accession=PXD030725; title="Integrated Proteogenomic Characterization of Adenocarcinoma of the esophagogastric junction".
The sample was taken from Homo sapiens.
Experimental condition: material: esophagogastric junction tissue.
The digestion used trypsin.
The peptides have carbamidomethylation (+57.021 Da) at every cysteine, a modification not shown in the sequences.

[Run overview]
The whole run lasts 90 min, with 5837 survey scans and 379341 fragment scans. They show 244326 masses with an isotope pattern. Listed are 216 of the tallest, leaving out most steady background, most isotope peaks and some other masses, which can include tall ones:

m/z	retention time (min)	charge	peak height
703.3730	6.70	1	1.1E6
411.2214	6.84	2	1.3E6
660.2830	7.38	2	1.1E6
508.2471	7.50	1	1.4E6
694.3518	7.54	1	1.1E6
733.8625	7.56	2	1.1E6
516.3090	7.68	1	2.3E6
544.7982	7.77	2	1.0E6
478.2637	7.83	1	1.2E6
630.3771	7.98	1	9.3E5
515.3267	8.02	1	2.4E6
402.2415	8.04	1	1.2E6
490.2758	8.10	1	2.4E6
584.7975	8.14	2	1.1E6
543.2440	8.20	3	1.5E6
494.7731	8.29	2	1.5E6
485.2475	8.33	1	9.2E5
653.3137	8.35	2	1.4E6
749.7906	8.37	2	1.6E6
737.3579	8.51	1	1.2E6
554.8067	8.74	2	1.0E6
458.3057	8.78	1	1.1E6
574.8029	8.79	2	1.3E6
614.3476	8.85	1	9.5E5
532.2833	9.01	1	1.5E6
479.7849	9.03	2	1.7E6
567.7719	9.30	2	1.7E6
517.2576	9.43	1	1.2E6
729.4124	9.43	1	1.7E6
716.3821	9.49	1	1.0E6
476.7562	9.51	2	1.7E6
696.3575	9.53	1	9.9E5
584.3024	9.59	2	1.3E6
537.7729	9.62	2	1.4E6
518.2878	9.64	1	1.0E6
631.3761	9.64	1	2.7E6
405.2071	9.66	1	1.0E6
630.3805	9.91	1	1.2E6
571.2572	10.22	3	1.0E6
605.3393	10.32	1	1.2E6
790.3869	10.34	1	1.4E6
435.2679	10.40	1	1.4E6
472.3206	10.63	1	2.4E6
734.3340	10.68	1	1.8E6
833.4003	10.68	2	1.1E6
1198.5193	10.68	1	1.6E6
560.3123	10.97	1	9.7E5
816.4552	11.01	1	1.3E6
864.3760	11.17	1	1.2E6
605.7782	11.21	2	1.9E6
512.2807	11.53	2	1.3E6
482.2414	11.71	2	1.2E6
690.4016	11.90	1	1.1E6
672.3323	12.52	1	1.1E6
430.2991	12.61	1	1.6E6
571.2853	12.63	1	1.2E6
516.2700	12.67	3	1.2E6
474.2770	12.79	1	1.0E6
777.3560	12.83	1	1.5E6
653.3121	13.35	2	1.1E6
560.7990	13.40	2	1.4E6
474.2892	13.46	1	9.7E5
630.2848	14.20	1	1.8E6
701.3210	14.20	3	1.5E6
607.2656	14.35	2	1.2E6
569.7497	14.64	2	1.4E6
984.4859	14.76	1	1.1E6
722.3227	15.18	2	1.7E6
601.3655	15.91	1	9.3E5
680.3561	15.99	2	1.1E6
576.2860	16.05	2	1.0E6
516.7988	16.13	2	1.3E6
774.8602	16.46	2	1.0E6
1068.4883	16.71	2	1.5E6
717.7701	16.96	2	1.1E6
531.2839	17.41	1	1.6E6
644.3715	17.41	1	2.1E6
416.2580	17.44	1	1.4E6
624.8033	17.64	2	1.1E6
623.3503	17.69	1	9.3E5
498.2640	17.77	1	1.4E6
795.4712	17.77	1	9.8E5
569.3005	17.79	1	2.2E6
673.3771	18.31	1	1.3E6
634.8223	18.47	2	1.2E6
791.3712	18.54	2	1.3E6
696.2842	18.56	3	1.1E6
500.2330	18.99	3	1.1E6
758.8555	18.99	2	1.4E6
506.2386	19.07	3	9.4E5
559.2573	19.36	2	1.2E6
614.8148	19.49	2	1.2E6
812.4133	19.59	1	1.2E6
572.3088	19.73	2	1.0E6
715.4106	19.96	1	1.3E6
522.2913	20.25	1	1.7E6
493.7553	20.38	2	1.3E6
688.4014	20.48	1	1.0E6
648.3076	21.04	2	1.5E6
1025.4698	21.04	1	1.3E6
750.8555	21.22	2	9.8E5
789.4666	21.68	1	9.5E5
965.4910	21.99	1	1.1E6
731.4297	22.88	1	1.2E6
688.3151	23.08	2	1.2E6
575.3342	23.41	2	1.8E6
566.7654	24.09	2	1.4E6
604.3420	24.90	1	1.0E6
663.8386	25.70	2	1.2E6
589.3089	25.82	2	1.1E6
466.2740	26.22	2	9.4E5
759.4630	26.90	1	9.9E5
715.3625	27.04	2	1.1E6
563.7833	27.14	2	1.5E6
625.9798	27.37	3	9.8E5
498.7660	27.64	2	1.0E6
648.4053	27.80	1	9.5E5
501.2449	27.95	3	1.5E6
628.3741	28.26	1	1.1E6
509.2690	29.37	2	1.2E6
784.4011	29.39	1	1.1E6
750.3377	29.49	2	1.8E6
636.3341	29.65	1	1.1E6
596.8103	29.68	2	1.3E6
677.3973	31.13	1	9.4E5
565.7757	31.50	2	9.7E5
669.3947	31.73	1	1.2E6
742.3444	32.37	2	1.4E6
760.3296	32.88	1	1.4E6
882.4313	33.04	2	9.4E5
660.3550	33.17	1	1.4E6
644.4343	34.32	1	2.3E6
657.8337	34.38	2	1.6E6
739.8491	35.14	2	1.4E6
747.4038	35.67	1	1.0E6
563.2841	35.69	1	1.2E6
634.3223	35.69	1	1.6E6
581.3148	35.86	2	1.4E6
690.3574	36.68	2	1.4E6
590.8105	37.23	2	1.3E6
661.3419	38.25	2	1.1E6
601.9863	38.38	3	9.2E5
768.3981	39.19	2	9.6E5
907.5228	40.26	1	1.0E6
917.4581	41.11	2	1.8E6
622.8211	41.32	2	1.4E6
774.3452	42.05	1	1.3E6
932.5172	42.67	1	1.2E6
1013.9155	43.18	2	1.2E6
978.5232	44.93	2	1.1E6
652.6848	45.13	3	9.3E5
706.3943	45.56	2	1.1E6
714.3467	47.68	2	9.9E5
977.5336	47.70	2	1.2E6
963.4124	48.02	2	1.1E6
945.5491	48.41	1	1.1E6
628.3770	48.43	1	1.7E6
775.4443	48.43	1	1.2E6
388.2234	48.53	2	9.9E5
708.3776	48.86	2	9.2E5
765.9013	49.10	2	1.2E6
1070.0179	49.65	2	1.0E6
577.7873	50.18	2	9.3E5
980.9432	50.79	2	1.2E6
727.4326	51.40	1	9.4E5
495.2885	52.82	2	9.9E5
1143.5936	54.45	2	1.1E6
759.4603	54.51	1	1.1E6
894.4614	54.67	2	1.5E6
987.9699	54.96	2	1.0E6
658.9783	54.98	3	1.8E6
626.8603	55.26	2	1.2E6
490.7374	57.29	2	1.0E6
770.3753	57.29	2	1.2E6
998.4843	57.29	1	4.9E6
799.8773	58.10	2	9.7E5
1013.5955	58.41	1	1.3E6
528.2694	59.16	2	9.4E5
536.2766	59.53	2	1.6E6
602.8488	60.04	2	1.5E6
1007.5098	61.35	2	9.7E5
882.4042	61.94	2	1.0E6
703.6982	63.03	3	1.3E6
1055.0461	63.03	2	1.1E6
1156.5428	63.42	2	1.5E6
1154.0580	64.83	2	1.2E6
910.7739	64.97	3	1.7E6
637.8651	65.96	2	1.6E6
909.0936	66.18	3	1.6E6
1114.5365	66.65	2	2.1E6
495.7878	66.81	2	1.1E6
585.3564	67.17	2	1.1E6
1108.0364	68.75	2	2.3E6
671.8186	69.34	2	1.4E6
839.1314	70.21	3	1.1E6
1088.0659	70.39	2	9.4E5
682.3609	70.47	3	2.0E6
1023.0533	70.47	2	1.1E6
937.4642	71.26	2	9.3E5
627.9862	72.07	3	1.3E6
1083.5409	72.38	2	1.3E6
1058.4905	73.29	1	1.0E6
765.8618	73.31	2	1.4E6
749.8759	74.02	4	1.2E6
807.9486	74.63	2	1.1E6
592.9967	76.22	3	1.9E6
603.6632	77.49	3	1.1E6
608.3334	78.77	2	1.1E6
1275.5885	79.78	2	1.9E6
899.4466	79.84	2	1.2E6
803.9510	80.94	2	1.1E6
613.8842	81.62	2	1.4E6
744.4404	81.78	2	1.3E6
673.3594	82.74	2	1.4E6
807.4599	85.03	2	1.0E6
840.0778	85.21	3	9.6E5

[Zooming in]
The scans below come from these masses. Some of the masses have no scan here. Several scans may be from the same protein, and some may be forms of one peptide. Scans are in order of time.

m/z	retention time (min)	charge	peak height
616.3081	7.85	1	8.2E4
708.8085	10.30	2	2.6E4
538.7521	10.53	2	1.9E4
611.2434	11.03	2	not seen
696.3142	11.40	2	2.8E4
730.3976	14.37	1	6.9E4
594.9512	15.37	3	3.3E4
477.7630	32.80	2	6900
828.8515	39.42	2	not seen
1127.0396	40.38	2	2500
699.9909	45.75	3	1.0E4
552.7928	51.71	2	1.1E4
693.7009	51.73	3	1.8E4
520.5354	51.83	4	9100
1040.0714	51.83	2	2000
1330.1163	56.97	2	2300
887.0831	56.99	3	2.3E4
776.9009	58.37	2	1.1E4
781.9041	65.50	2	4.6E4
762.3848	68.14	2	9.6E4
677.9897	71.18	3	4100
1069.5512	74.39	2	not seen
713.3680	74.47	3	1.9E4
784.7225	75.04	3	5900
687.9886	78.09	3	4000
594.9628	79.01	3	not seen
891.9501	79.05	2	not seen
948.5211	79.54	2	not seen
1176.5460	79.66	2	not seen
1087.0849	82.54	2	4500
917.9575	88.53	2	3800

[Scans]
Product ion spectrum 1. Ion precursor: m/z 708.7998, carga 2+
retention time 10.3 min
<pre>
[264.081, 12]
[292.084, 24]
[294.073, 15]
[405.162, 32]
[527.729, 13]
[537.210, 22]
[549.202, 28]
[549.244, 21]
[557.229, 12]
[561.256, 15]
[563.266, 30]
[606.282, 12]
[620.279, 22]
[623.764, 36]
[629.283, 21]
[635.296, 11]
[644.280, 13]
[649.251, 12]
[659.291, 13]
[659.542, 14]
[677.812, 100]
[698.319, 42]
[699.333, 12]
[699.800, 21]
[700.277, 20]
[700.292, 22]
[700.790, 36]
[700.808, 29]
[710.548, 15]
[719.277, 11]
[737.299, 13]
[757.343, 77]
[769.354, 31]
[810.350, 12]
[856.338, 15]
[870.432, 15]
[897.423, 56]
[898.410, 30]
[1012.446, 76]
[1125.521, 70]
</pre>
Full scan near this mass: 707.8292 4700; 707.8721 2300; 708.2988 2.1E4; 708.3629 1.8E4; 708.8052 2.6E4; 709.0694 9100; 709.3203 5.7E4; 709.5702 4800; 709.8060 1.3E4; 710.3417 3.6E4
Leading candidate: CMIDQAHQEER - 0.99
Protein: Eukaryotic translation initiation factor 3 subunit K (EIF3K, Q9UBQ5)
Peak labels: y8 (1012.45), y9 (1125.52), y7 (897.42), y5 (698.32), p-NH3++ 13C (700.79), b3 (405.16), y6 (769.35), y9++ (563.27), b2 (292.08), y10-NH3++ (620.28), p-NH3++ (700.29), p-H2O++ (699.80), y4 (561.26), b7 (856.34), a2 (264.08), b9++ (557.23), b6 (719.28)

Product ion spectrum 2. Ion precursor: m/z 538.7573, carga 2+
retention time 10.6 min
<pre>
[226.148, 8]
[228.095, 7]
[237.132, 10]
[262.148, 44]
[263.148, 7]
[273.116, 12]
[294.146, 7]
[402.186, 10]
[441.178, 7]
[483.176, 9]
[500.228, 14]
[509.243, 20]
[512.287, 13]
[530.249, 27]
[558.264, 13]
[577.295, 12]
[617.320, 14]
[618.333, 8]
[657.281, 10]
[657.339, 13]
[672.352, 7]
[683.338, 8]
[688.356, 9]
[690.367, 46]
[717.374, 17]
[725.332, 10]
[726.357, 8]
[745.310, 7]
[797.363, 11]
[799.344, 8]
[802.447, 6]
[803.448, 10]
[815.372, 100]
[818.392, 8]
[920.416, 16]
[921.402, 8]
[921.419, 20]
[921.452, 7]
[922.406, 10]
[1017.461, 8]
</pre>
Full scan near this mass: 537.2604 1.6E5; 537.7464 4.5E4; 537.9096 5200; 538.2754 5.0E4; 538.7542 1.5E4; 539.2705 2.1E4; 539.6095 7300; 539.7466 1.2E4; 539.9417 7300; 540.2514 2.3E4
Leading candidate: RPMDSLDSR - 0.90
Protein: Signal transducer and activator of transcription 5A (STAT5A, P42229)
Peak labels: b7 (815.37), y2 (262.15), p-NH3++ (530.25), y8 (920.42), b4 (500.23), y5 (577.30), b7-H2O (797.36), b2-NH3 (237.13)

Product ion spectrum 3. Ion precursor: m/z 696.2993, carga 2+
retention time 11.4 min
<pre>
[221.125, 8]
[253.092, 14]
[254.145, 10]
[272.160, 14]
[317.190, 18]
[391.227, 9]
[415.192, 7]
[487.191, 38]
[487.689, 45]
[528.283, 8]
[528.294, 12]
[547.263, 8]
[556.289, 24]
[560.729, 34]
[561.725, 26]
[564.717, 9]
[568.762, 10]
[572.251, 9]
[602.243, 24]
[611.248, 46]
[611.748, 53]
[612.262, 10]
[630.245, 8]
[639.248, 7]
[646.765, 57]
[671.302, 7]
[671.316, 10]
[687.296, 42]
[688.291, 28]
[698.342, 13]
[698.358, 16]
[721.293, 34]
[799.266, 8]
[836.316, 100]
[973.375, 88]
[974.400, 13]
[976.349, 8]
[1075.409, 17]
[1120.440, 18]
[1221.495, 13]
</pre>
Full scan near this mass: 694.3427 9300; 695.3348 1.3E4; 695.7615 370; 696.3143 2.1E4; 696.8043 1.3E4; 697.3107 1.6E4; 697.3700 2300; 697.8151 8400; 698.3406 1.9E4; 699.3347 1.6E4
Leading candidate: VATFHDCEDAAR - 0.99
Protein: Dolichol-phosphate mannosyltransferase subunit 3 (DPM3, Q9P2X0)
Peak labels: y7 (836.32), y8 (973.38), y11++ (646.77), y10++ 13C (611.75), y10++ (611.25), y8++ 13C (487.69), p-H2O++ (687.30), y8++ (487.19), y9++ (560.73), y6 (721.29), b5 (556.29), y10-H2O++ (602.24), y3 (317.19), y9 (1120.44), b9 (1075.41), int HD (253.09), b3 (272.16), y10 (1221.50), a5 (528.29), b6 (671.32), b10-H2O++ (564.72), y4-NH3 (415.19)

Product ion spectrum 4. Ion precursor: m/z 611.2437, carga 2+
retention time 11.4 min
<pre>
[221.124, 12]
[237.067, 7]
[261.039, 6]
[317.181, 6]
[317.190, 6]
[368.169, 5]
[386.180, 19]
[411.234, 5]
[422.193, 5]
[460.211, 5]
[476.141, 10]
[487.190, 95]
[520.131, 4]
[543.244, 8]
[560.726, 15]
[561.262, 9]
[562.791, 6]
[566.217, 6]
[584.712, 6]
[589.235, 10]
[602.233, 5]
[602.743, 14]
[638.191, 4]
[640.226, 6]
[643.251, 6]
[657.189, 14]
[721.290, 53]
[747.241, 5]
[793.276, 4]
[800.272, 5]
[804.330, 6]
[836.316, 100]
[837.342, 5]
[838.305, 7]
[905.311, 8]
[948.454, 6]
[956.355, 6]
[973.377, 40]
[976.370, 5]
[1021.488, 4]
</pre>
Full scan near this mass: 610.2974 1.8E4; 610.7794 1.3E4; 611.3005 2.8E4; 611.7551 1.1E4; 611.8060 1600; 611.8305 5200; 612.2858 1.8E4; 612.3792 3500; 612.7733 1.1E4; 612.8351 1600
Compared with scan 3, this peptide measures about 170.11 Da lighter. The peaks in common include that scan's y3, y6, y7, y8, y8++ and y9++. Moved by the same mass: scan 3's b5 to 386.18 (b3 here), b9 to 905.31 (b7 here).
Leading candidate: TFHDCEDAAR - 0.99
Protein: Dolichol-phosphate mannosyltransferase subunit 3 (DPM3, Q9P2X0)
Peak labels: y7 (836.32), y8++ (487.19), y6 (721.29), y8 (973.38), b3 (386.18), y9++ (560.73), p-NH3++ (602.74), a2 (221.12), int CEDA (476.14), y5 (561.26), y5-H2O (543.24), b7 (905.31), y8-NH3 (956.36), y3 (317.19), b3-H2O (368.17), int DCED (520.13)

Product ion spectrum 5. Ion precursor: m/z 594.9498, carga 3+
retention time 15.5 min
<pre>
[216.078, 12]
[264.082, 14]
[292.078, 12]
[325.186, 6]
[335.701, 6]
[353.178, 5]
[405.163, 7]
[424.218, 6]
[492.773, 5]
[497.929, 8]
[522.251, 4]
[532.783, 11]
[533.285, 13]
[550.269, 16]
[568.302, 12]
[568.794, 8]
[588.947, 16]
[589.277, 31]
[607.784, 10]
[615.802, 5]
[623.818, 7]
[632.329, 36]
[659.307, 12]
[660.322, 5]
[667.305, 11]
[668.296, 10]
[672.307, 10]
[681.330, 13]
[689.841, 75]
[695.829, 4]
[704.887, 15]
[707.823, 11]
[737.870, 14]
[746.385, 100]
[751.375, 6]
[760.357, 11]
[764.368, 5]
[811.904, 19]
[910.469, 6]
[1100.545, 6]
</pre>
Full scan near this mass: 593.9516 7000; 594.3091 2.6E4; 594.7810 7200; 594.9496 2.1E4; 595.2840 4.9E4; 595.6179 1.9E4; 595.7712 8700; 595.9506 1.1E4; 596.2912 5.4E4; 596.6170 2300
Relative to scan 1, this peptide measures about 366.24 Da heavier. The peaks in common include that scan's b2 and b3. Moved by the same mass, divided by the ion's charge: scan 1's y9++ to 746.39 (y12++ here).
Leading candidate: CMIDQAHQEERPIR - 0.99
Protein: Eukaryotic translation initiation factor 3 subunit K (EIF3K, Q9UBQ5)
Peak labels: y12++ (746.39), y11++ (689.84), y10++ (632.33), p-NH3+++ (589.28), y13++ (811.90), p-H2O+++ (588.95), y12-NH3++ (737.87), a2 (264.08), y8++ 13C (533.29), y11-NH3++ (681.33), y9++ (568.30), b2 (292.08), y8++ (532.78), y12+++ (497.93), b3 (405.16), y10-NH3++ (623.82), y7-NH3 (910.47), y5++ (335.70)

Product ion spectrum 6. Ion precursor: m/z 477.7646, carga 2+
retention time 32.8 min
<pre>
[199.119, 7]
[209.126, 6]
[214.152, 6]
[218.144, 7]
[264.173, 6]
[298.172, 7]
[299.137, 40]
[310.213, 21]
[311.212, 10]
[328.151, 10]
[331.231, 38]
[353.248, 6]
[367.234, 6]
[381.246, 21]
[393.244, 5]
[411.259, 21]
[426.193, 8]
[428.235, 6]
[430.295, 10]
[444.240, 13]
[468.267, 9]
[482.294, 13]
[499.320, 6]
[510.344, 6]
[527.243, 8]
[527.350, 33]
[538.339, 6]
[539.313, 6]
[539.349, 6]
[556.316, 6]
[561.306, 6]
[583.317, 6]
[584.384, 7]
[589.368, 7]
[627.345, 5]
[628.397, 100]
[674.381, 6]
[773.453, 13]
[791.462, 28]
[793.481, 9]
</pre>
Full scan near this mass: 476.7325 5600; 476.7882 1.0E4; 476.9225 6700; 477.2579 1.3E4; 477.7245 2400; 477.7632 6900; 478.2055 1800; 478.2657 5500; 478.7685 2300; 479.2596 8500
Leading candidate: YYTPVLAK - 0.99
Protein: Signal transducer and activator of transcription 5A (STAT5A, P42229)
Peak labels: y6 (628.40), a2 (299.14), y3 (331.23), y5 (527.35), y7 (791.46), int PVLA (381.25), int TPVL (411.26), y7-H2O (773.45), y4 (430.30), int TPV (298.17)

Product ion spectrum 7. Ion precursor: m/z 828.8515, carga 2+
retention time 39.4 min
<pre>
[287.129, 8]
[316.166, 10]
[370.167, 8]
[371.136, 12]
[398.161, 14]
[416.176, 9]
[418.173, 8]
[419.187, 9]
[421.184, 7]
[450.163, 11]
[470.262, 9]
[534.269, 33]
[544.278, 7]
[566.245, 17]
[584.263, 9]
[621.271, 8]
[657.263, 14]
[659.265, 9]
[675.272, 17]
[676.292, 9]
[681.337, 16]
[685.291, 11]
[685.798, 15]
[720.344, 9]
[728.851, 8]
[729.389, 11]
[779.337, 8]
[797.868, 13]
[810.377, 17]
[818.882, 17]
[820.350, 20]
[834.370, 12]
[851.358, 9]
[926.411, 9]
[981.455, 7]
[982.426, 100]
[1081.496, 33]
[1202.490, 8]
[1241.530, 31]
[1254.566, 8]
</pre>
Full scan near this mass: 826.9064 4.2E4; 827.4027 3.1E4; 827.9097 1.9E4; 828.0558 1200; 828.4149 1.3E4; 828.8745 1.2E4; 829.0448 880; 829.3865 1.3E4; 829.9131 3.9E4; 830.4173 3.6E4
Leading candidate: ESAQCVGDEFLNCK - 0.99
Protein: Sorting nexin-8 (SNX8, Q9Y5X2)
Peak labels: y8 (982.43), y9 (1081.50), y4 (534.27), y10 (1241.53), y6 (810.38), b6 (675.27), y5 (681.34), y11++ 13C (685.80), b4-H2O (398.16), b6-H2O (657.26), y11++ (685.29), y11-H2O++ (676.29), b4 (416.18), y10++ (621.27), y3 (421.18)

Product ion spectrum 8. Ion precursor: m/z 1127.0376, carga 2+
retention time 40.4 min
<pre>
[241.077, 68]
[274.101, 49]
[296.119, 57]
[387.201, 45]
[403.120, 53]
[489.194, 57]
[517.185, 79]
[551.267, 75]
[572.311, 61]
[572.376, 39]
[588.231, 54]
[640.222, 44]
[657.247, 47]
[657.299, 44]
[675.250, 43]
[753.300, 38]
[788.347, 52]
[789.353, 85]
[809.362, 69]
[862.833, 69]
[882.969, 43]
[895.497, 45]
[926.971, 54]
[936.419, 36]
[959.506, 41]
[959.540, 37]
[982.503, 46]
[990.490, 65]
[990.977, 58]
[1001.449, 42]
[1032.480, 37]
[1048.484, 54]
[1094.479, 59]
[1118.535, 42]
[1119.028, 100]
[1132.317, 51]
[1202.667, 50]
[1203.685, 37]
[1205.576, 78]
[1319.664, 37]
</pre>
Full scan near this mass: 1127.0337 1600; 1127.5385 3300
Leading candidate: SADESGQIFICSQEESIKPK - 0.55; or something unlisted - 0.45
Protein: Eukaryotic translation initiation factor 3 subunit K (EIF3K, Q9UBQ5), if the peptide is right
Peak labels: p-NH3++ 13C (1119.03), y10 (1205.58), y17++ (990.49), b10 (1048.48), b8 (788.35), b3 (274.10), b7-H2O (657.25), b7 (675.25), p-NH3++ (1118.54), y5 (572.38)

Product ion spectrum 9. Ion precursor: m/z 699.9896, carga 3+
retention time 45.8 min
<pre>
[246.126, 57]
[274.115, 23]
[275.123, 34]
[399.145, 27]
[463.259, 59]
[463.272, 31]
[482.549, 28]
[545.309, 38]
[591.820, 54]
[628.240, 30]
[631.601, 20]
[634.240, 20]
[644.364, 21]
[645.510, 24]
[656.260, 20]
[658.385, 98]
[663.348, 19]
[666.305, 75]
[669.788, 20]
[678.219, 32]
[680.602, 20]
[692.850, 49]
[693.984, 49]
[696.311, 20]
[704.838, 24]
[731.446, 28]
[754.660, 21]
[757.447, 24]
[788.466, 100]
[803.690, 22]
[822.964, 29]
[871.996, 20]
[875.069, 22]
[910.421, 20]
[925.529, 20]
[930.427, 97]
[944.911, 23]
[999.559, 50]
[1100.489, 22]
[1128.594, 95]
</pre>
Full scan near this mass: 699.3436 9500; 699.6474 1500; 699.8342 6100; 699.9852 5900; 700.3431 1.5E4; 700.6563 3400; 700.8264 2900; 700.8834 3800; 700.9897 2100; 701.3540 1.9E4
Leading candidate: THCCLEDAWHGGSSLLVR - 0.90
Protein: Cytosolic endo-beta-N-acetylglucosaminidase (ENGASE, Q8NFI3)
Peak labels: y8 (788.47), y16++ (930.43), y17+++ (666.31), y9++ (463.26), y11++ (591.82), p-H2O+++ (693.98), y7 (731.45), b3 (399.15), y9 (925.53)

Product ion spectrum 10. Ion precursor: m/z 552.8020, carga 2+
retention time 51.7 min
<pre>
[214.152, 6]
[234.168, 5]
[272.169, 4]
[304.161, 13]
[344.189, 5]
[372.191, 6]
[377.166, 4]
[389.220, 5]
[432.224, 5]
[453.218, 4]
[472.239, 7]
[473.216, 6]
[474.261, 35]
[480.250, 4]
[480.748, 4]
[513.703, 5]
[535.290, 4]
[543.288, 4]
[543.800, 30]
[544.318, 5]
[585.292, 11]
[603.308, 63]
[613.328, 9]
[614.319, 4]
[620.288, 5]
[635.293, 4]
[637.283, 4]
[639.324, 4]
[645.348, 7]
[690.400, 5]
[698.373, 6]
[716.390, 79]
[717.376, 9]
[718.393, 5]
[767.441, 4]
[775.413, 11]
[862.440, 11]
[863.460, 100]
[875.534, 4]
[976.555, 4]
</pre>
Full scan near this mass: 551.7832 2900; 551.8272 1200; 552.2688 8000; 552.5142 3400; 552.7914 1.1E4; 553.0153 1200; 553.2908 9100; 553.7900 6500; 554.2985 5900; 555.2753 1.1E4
Leading candidate: QLFLEAVER - 0.99
Protein: Transport and Golgi organization protein 2 homolog (TANGO2, Q6ICL3)
Peak labels: y7 (863.46), y6 (716.39), y5 (603.31), y4 (474.26), p-H2O++ (543.80), y2 (304.16), y5-H2O (585.29), b5-H2O (613.33), a2 (214.15), y6-H2O (698.37), b3-NH3 (372.19), b3 (389.22), b5-NH3 (614.32), y8 (976.56)

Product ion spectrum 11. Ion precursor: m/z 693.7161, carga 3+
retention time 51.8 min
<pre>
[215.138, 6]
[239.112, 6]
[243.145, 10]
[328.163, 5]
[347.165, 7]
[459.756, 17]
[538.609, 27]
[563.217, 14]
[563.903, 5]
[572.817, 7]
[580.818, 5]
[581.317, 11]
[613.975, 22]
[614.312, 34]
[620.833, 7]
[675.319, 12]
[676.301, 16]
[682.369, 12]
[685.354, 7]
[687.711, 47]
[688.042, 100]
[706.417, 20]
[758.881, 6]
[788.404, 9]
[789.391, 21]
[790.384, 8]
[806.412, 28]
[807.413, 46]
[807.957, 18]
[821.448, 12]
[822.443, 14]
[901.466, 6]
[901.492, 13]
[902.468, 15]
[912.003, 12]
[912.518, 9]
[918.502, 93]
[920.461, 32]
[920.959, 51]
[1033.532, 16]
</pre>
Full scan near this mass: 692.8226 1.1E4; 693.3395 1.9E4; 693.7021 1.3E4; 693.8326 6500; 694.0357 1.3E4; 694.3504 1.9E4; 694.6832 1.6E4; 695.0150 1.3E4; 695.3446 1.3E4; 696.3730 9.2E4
Leading candidate: QQAHDLLINKPDGTFLLR - 0.99
Protein: Signal transducer and activator of transcription 5A (STAT5A, P42229) (or a close relative)
Peak labels: p-NH3+++ (688.04), y8 (918.50), p-H2O+++ (687.71), b7 (806.41), b7-NH3 (789.39), y6 (706.42), y14++ (807.96), y8++ (459.76), b9 (1033.53), b6-NH3 (676.30), b8-NH3 (902.47), b5-NH3 (563.22), b8-H2O (901.49), b6-H2O (675.32), y16++ (912.00), y7 (821.45), b10++ (581.32), int NK (243.15), b7-H2O (788.40), b11-H2O++ (620.83), b6++ (347.17), b10-NH3++ (572.82), y8-NH3 (901.47), b2-H2O (239.11), b3 (328.16), y10++ (580.82)

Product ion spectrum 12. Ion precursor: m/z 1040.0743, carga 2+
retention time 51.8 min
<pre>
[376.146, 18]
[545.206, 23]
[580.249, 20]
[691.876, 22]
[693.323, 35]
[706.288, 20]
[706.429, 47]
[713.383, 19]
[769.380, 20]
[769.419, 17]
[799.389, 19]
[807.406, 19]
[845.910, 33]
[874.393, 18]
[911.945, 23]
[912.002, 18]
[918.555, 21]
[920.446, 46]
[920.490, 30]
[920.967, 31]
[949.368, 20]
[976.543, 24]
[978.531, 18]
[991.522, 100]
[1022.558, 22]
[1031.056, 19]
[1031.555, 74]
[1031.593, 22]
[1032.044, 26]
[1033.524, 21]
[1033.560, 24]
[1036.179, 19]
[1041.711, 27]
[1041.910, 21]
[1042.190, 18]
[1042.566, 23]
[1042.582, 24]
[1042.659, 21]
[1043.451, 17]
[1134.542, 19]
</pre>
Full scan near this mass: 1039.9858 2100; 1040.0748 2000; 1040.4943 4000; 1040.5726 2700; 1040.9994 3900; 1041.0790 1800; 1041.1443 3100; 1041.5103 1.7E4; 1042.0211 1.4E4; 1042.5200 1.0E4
Leading candidate: QQAHDLLINKPDGTFLLR - 0.90
Protein: Signal transducer and activator of transcription 5A (STAT5A, P42229) (or a close relative)
Peak labels: p-NH3++ (1031.56), y6 (706.43), b6 (693.32), b9 (1033.56), b5 (580.25), p-H2O++ (1031.06), y16++ (912.00)

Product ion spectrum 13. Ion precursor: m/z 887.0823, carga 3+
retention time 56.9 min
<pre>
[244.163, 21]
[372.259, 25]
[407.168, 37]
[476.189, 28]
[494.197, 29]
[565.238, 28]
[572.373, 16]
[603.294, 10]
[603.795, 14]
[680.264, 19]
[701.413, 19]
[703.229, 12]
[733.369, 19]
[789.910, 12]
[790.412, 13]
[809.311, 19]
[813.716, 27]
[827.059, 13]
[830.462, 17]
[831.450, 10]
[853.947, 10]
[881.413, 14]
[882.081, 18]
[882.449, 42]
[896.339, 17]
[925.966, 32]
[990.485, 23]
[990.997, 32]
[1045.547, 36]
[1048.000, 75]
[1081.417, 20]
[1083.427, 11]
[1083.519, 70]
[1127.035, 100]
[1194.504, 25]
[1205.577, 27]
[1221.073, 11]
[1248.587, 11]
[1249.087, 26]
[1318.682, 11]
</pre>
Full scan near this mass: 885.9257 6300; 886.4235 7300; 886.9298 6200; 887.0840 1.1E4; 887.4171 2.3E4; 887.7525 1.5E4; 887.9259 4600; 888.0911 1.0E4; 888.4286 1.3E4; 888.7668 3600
Leading candidate: YGWSADESGQIFICSQEESIKPK - 0.99
Protein: Eukaryotic translation initiation factor 3 subunit K (EIF3K, Q9UBQ5)
Peak labels: y20++ (1127.04), y18++ (1048.00), y19++ (1083.52), y15++ (882.45), b3 (407.17), y9 (1045.55), y16++ (925.97), b4 (494.20), b5 (565.24), b4-H2O (476.19), y21+++ (813.72), y10 (1205.58), y22++ 13C (1249.09), y3 (372.26), b11 (1194.50), y17++ (990.49), y2 (244.16), b10 (1081.42), b6 (680.26), y12++ (733.37), b7 (809.31), y6 (701.41), b8 (896.34), y7 (830.46), y5 (572.37), y10++ 13C (603.80), p-NH3+++ (881.41), y13++ 13C (790.41), y13++ (789.91), y22++ (1248.59), y10++ (603.29), y14++ (853.95)

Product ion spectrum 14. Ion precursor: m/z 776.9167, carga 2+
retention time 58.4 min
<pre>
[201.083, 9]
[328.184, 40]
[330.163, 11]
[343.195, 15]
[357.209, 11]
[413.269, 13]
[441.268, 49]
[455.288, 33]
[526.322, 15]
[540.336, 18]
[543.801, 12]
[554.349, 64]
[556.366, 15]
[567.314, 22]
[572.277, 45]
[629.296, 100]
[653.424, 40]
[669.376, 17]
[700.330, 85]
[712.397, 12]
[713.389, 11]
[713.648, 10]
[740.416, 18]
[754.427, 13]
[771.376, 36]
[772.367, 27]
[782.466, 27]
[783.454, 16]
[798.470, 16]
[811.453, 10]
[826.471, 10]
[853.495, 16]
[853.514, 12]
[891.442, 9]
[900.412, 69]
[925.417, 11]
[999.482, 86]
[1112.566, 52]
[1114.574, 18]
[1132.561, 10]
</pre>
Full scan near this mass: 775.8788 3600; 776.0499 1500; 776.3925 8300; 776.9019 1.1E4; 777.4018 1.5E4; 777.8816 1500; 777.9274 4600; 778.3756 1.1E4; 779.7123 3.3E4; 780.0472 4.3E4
Leading candidate: IVDLLVEAAGPGQDR - 0.99
Protein: Cytosolic endo-beta-N-acetylglucosaminidase (ENGASE, Q8NFI3)
Peak labels: y6 (629.30), y10 (999.48), y7 (700.33), y9 (900.41), b5 (554.35), y11 (1112.57), b4 (441.27), y5 (572.28), b6 (653.42), b3 (328.18), y8 (771.38), b7 (782.47), b8 (853.50)

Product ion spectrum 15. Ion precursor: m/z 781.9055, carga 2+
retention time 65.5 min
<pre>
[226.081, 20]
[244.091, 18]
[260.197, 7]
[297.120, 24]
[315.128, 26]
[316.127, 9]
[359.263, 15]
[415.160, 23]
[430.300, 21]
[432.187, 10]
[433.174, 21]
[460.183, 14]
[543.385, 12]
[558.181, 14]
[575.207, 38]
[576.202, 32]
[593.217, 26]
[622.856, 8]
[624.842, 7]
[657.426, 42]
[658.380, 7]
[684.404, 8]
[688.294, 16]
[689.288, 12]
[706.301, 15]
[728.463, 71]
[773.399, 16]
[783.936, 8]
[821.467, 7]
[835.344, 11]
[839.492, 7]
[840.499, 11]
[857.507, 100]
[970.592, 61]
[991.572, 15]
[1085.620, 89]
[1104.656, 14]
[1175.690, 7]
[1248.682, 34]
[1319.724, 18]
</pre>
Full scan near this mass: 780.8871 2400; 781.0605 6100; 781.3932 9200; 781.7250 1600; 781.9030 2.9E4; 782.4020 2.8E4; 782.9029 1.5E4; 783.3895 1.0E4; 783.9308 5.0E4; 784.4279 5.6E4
Leading candidate: ENAYDLEANLAVLK - 0.99
Protein: Eukaryotic translation initiation factor 3 subunit K (EIF3K, Q9UBQ5)
Peak labels: y8 (857.51), y10 (1085.62), y7 (728.46), y9 (970.59), y6 (657.43), b5-H2O (575.21), y11 (1248.68), b3 (315.13), b5 (593.22), b3-H2O (297.12), y4 (430.30), b2-H2O (226.08), y12 (1319.72), b2 (244.09), b6-H2O (688.29), p-NH3++ (773.40), b6 (706.30), y3 (359.26), b4-H2O (460.18), y5 (543.39), b7 (835.34), y11++ (624.84), y2 (260.20), y8-H2O (839.49)

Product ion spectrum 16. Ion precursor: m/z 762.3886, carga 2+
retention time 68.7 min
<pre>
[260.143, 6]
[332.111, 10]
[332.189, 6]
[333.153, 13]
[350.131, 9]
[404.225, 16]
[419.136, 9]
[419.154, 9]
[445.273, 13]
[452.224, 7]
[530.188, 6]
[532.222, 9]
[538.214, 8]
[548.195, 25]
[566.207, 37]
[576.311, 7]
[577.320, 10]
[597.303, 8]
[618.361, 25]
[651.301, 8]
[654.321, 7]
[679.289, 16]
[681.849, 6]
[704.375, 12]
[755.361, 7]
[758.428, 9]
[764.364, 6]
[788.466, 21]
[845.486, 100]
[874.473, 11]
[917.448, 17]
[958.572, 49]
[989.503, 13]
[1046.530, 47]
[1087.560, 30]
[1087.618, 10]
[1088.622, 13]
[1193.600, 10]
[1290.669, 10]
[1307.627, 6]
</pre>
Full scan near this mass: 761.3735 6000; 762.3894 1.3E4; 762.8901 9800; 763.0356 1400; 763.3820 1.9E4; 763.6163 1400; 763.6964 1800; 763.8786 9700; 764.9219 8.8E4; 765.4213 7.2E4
Leading candidate: FSDSEIGGITIAWK - 0.99
Protein: Signal transducer and activator of transcription 5A (STAT5A, P42229) (or a close relative)
Peak labels: y8 (845.49), y9 (958.57), b5 (566.21), b5-H2O (548.20), y5 (618.36), y7 (788.47), b6 (679.29), y3 (404.23), y10 13C (1088.62), y10 (1087.62), int DSE (332.11), b3 (350.13), b4-H2O (419.15), a5 (538.21), a6 (651.30)

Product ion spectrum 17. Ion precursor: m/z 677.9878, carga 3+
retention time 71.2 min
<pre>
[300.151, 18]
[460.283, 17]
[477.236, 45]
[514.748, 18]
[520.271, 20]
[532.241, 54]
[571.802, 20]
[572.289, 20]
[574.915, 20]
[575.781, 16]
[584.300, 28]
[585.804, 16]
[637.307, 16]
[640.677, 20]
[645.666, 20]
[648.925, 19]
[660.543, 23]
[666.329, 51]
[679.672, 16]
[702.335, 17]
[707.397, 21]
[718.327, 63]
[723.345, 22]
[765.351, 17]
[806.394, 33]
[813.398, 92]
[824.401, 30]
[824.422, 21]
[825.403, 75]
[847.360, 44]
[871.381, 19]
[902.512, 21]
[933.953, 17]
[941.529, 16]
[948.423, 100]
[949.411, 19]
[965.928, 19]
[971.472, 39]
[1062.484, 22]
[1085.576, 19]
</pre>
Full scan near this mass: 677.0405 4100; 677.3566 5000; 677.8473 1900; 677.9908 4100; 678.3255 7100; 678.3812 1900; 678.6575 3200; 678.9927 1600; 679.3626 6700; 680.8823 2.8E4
Leading candidate: HGVCVLGTFITEWNEGGR - 0.90
Protein: Cytosolic endo-beta-N-acetylglucosaminidase (ENGASE, Q8NFI3)
Peak labels: y8 (948.42), y6 (718.33), y5 (532.24), b6 (666.33), b9-H2O++ (477.24), y7 (847.36), b9 (971.47), b8-H2O (806.39), b8 (824.40), b11-H2O++ (584.30), b7 (723.35)

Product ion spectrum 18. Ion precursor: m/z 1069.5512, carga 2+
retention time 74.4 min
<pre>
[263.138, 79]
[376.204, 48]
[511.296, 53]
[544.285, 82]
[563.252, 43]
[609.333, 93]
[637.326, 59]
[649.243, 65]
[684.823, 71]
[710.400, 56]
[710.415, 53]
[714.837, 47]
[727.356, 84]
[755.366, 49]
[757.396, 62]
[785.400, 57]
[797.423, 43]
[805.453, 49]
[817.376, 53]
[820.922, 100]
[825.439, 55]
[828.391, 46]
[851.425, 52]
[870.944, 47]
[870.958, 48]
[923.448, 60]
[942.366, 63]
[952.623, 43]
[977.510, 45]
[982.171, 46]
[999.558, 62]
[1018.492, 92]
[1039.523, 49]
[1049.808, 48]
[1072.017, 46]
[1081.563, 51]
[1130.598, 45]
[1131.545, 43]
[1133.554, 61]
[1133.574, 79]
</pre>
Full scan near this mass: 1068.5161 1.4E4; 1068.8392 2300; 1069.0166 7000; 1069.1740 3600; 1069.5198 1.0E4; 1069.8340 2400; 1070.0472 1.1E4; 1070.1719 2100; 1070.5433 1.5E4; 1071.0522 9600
Leading candidate: GELVTHFLTTDVDSLSYLK - 0.60; or MPSARPPSPPLSSWERVSR via the M+1 peak - 0.05; or something unlisted - 0.35
Protein: Transport and Golgi organization protein 2 homolog (TANGO2, Q6ICL3), if the peptide is right
Peak labels for the first candidate: a6 (609.33), b6 (637.33), y7 (825.44), y6 (710.42), b10-H2O (1081.56), y9 (1039.52)

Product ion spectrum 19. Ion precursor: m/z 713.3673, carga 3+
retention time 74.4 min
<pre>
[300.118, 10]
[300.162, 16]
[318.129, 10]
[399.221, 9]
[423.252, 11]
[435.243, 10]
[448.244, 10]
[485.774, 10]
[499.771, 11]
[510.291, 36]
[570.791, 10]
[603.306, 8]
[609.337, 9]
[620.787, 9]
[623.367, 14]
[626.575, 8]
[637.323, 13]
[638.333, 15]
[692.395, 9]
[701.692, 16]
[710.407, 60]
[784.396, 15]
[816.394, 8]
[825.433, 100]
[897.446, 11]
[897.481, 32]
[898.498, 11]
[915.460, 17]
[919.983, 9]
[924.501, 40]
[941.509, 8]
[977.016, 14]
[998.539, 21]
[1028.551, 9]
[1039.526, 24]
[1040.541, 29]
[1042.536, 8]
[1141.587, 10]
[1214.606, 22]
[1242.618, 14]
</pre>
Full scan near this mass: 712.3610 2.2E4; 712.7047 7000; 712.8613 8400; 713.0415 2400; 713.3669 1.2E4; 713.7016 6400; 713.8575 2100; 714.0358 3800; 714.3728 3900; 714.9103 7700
Leading candidate: GELVTHFLTTDVDSLSYLK - 0.99
Protein: Transport and Golgi organization protein 2 homolog (TANGO2, Q6ICL3)
Peak labels: y7 (825.43), y6 (710.41), y8 (924.50), y4 (510.29), b8 (897.48), y9 (1039.53), b11 (1214.61), b9 (998.54), b7 (784.40), y5 (623.37), b6 (637.32), b9++ (499.77), y3 (423.25), int TTD-H2O (300.12), int TTD (318.13), y10++ (570.79), a6 (609.34), y6-H2O (692.40), y16++ (919.98), b4 (399.22)

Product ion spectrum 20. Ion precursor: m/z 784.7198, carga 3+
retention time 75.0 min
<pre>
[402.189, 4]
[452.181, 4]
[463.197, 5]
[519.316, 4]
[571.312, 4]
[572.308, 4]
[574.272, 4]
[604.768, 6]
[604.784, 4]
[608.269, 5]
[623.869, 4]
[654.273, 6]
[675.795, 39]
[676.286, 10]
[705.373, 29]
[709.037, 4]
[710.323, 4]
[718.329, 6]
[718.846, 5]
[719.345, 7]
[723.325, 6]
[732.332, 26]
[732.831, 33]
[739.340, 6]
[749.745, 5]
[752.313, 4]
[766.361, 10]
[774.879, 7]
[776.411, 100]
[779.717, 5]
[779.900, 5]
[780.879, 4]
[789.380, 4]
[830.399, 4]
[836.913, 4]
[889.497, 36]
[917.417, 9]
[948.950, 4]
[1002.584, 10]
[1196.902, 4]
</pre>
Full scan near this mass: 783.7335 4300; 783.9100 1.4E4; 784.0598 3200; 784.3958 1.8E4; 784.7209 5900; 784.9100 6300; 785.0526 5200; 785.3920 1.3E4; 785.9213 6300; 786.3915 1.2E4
Leading candidate: VSMEGHLYN(+0.98)GFNLIAADLSTAK - 0.75; or VSMEGHLYNGFN(+0.98)LIAADLSTAK - 0.10; or something unlisted - 0.15
Protein: Transport and Golgi organization protein 2 homolog (TANGO2, Q6ICL3)
Peak labels for the first candidate: y8 (776.41), b12++ (675.80), y9 (889.50), b13++ 13C (732.83), y7 (705.37), b13++ (732.33), y10 (1002.58), b8 (917.42), b13-H2O++ (723.33), y5 (519.32)

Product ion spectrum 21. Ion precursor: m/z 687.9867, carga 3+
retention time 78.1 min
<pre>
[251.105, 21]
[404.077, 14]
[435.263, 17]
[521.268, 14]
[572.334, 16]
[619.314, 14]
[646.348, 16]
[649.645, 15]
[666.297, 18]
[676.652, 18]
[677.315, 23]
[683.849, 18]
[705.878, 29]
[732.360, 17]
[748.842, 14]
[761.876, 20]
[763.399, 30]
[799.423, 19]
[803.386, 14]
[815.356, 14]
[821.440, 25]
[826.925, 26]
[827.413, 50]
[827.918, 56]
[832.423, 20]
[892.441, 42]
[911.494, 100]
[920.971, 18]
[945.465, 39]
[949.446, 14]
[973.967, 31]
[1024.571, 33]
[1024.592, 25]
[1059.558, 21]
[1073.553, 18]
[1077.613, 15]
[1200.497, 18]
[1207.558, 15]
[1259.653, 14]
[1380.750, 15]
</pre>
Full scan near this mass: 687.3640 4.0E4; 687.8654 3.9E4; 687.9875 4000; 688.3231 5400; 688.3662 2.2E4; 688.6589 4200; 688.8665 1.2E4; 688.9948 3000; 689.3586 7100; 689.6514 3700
Leading candidate: DYMNQLSHEVLCHIFR - 0.99
Protein: F-box only protein 38 (FBXO38, Q6PIJ6)
Peak labels: y14++ (892.44), y15++ (973.97), y11++ (705.88), y13++ (826.93), a2 (251.11), y8 (1073.55), b10-NH3 (1200.50), y3 (435.26), y5 (732.36), y4 (572.33)

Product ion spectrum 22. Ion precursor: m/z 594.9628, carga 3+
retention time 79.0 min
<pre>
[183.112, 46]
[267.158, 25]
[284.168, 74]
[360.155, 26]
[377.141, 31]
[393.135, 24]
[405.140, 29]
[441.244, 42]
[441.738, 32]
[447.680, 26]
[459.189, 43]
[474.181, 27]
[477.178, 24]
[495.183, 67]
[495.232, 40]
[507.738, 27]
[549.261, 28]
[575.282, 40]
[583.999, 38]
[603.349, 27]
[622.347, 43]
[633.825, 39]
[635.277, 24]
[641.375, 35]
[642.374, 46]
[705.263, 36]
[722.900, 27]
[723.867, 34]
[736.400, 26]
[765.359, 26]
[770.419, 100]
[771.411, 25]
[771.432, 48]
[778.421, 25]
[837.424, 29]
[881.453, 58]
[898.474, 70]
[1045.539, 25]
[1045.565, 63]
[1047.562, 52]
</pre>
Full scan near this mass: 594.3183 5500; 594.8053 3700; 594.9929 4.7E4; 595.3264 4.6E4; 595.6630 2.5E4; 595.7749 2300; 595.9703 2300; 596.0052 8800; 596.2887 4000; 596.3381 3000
Leading candidate: YNDFVVFQEMLLHK - 0.99
Protein: Sorting nexin-8 (SNX8, Q9Y5X2)
Peak labels: y6 (770.42), y2 (284.17), y7 (898.47), y7-NH3 (881.45), y10++ (622.35), y5 (641.38), int NDF (377.14), y8 (1045.54), b3 (393.14)

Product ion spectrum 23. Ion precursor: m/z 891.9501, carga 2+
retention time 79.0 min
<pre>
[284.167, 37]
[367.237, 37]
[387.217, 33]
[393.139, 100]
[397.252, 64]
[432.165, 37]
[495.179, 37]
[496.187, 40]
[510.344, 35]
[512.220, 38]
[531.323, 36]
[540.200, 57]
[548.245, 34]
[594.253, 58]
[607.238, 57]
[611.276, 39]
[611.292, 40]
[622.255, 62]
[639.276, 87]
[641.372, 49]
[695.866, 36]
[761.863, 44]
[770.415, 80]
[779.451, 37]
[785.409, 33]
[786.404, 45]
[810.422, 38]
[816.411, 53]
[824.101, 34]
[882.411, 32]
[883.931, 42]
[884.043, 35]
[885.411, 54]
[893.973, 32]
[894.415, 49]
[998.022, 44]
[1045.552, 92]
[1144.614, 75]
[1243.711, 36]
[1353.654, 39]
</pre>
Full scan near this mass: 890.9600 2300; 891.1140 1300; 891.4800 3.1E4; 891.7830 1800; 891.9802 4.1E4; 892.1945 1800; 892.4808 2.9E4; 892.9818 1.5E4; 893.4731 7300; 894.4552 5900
The same neutral mass as scan 22, at another charge and at about the same time. The peaks in common include that scan's b3, y2, y5, y6 and y8.
Leading candidate: YNDFVVFQEMLLHK - 0.99
Protein: Sorting nexin-8 (SNX8, Q9Y5X2)
Peak labels: b3 (393.14), y8 (1045.55), b5 (639.28), y6 (770.42), y9 (1144.61), y3 (397.25), b5-NH3 (622.26), b4 (540.20), b7 (885.41), y5 (641.37), a5 (611.28), y13++ (810.42), y2 (284.17), y10 (1243.71), y4 (510.34)

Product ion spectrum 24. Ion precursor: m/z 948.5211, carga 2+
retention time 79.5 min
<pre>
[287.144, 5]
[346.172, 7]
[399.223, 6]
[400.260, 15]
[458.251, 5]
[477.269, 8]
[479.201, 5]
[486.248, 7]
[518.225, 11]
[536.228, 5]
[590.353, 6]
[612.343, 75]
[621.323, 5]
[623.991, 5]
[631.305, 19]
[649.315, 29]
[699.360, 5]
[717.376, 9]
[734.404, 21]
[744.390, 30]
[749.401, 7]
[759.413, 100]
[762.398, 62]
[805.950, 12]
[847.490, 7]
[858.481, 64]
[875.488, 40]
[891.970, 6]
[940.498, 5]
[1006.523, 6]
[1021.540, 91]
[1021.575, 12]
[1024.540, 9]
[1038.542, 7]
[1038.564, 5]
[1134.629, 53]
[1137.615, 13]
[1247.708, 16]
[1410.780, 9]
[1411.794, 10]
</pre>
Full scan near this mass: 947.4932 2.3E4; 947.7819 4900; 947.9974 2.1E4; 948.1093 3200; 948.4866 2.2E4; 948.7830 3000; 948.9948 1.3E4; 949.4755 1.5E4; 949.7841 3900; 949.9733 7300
Leading candidate: LGDLSYLIYVFPDRPK - 0.99
Protein: Signal transducer and activator of transcription 5A (STAT5A, P42229)
Peak labels: y6 (759.41), y8 (1021.54), y5 (612.34), y7 (858.48), b7 (762.40), y9 (1134.63), b8 (875.49), b7-H2O (744.39), b6 (649.32), a7 (734.40), b6-H2O (631.31), y10 (1247.71), y3 (400.26), b10 (1137.62), y13++ (805.95), y11 13C (1411.79), y11 (1410.78), int LSYL (477.27), y12++ (749.40), a8 (847.49), b9 (1038.54), b5 (486.25), y15++ (891.97), b4 (399.22), a6 (621.32)

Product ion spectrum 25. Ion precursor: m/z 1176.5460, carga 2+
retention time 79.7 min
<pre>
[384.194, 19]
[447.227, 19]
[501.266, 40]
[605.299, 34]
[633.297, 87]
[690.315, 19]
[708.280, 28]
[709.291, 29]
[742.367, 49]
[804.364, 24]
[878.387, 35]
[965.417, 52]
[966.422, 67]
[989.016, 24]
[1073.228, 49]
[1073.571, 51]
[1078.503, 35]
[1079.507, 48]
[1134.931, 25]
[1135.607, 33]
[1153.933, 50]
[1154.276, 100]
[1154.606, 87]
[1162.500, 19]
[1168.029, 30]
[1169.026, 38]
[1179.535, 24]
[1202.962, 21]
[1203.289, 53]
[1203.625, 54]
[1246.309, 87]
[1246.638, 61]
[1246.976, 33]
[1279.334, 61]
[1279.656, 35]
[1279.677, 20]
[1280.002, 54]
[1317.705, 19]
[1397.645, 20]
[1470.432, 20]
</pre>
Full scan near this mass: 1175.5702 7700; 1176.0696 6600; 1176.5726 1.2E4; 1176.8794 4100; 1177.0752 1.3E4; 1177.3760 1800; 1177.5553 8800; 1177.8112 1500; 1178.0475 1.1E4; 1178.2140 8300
Leading candidate: LADFWGNNNEILSGLDMEEGK - 0.90
Protein: Transport and Golgi organization protein 2 homolog (TANGO2, Q6ICL3)
Peak labels: b5 (633.30), y9 (965.42), y8 (878.39), y10 (1078.50), a5 (605.30), p-NH3++ (1168.03), y6 (708.28), b7 (804.36), b4 (447.23), b6 (690.32)

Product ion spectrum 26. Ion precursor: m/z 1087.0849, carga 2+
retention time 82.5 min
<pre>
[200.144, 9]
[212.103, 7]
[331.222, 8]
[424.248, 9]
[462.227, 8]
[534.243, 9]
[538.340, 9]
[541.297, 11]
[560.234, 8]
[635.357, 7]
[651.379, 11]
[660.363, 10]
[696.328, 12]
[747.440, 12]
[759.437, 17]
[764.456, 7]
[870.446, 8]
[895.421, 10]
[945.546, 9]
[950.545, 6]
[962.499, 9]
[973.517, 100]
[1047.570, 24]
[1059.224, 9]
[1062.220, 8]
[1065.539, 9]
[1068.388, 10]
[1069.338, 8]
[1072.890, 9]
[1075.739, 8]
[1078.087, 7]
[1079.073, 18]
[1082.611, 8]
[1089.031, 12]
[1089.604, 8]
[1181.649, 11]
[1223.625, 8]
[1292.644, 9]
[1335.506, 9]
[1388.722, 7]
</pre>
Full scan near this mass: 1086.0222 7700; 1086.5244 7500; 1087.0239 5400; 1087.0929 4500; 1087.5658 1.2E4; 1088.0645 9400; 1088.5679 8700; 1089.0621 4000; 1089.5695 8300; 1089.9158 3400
Leading candidate: QVPGGLVLWYDSVVQSGQLK - 0.90
Protein: Cytosolic endo-beta-N-acetylglucosaminidase (ENGASE, Q8NFI3)
Peak labels: y18++ (973.52), y7 (759.44), b8-NH3 (747.44), b7 (651.38), y6 (660.36), y9 (945.55), y11 (1223.63), b8 (764.46), p-H2O++ (1078.09), int PGG (212.10), b9 (950.55)

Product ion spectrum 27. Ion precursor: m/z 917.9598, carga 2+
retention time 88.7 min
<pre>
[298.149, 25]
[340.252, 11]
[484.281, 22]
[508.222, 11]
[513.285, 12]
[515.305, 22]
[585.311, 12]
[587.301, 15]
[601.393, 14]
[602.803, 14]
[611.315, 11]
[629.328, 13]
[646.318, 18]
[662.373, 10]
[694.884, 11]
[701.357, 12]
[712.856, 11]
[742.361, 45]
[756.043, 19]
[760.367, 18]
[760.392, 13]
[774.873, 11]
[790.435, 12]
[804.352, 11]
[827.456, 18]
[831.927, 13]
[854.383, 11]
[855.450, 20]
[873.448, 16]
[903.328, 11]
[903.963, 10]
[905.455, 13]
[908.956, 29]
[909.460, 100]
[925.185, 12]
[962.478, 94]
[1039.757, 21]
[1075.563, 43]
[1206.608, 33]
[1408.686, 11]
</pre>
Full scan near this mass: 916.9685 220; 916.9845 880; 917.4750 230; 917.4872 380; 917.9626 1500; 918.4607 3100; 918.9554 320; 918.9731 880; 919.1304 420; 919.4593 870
Leading candidate: W(+15.99)LLAEMLGDLSDSQLK - 0.35; or something unlisted - 0.65
Protein: Eukaryotic translation initiation factor 3 subunit K (EIF3K, Q9UBQ5), if the peptide is right
Peak labels: p-NH3++ (909.46), y9 (962.48), b6-H2O (742.36), y10 (1075.56), y11 (1206.61), p-H2O++ (908.96), b2-H2O (298.15), b7-H2O (855.45), b6 (760.37), b7 (873.45), b5 (629.33), y8 (905.46), y14++ (760.39), y7 (790.44), b5-H2O (611.32)

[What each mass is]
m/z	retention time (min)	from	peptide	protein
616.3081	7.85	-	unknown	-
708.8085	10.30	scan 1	CMIDQAHQEER	EIF3K
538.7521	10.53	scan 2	RPMDSLDSR	STAT5A
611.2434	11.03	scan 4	TFHDCEDAAR	DPM3
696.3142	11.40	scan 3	VATFHDCEDAAR	DPM3
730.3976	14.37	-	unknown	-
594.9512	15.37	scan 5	CMIDQAHQEERPIR	EIF3K
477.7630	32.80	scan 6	YYTPVLAK	STAT5A
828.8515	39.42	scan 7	ESAQCVGDEFLNCK	SNX8
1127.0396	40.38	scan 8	SADESGQIFICSQEESIKPK (uncertain)	EIF3K, if the peptide is right
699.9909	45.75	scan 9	THCCLEDAWHGGSSLLVR	ENGASE
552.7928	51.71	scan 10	QLFLEAVER	TANGO2
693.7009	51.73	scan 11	QQAHDLLINKPDGTFLLR	STAT5A (or a close relative)
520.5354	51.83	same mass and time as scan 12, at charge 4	QQAHDLLINKPDGTFLLR	STAT5A (or a close relative)
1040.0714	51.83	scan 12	QQAHDLLINKPDGTFLLR	STAT5A (or a close relative)
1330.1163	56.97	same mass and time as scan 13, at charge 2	YGWSADESGQIFICSQEESIKPK	EIF3K
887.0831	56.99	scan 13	YGWSADESGQIFICSQEESIKPK	EIF3K
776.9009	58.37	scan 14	IVDLLVEAAGPGQDR	ENGASE
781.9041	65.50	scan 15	ENAYDLEANLAVLK	EIF3K
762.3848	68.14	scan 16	FSDSEIGGITIAWK	STAT5A (or a close relative)
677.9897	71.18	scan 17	HGVCVLGTFITEWNEGGR	ENGASE
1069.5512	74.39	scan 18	GELVTHFLTTDVDSLSYLK (uncertain)	TANGO2, if the peptide is right
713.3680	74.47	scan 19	GELVTHFLTTDVDSLSYLK	TANGO2
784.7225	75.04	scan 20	VSMEGHLYN(+0.98)GFNLIAADLSTAK (site uncertain)	TANGO2
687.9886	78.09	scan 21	DYMNQLSHEVLCHIFR	FBXO38
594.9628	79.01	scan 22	YNDFVVFQEMLLHK	SNX8
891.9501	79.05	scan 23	YNDFVVFQEMLLHK	SNX8
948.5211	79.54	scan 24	LGDLSYLIYVFPDRPK	STAT5A
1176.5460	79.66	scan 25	LADFWGNNNEILSGLDMEEGK	TANGO2
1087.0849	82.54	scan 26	QVPGGLVLWYDSVVQSGQLK	ENGASE
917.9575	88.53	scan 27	W(+15.99)LLAEMLGDLSDSQLK (only a guess)	EIF3K, if the peptide is right

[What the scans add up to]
- Scans 1, 5, 13 and 15: 4 peptides of Eukaryotic translation initiation factor 3 subunit K (EIF3K, Q9UBQ5). These scans cover residues 39-52, 87-100 and 177-199 of its 218 residues. Scans 8 and 27 may belong here too.
- Scans 2, 6, 11, 12, 16 and 24: 5 peptides of Signal transducer and activator of transcription 5A (STAT5A, P42229). These scans cover residues 601-632, 660-675, 682-689 and 770-778 of its 794 residues. 2 of the peptides could also come from a close relative.
- Scans 3 and 4: 2 peptides of Dolichol-phosphate mannosyltransferase subunit 3 (DPM3, Q9P2X0). These scans cover residues 61-72 of its 92 residues.
- Scans 7, 22 and 23: 2 peptides of Sorting nexin-8 (SNX8, Q9Y5X2). These scans cover residues 110-123 and 188-201 of its 465 residues.
- Scans 9, 14, 17 and 26: 4 peptides of Cytosolic endo-beta-N-acetylglucosaminidase (ENGASE, Q8NFI3). These scans cover residues 183-200, 262-281, 451-468 and 697-711 of its 743 residues.
- Scans 10, 19, 20 and 25: 4 peptides of Transport and Golgi organization protein 2 homolog (TANGO2, Q6ICL3). These scans cover residues 36-56, 89-107, 109-130 and 172-180 of its 276 residues. Scan 18 may belong here too.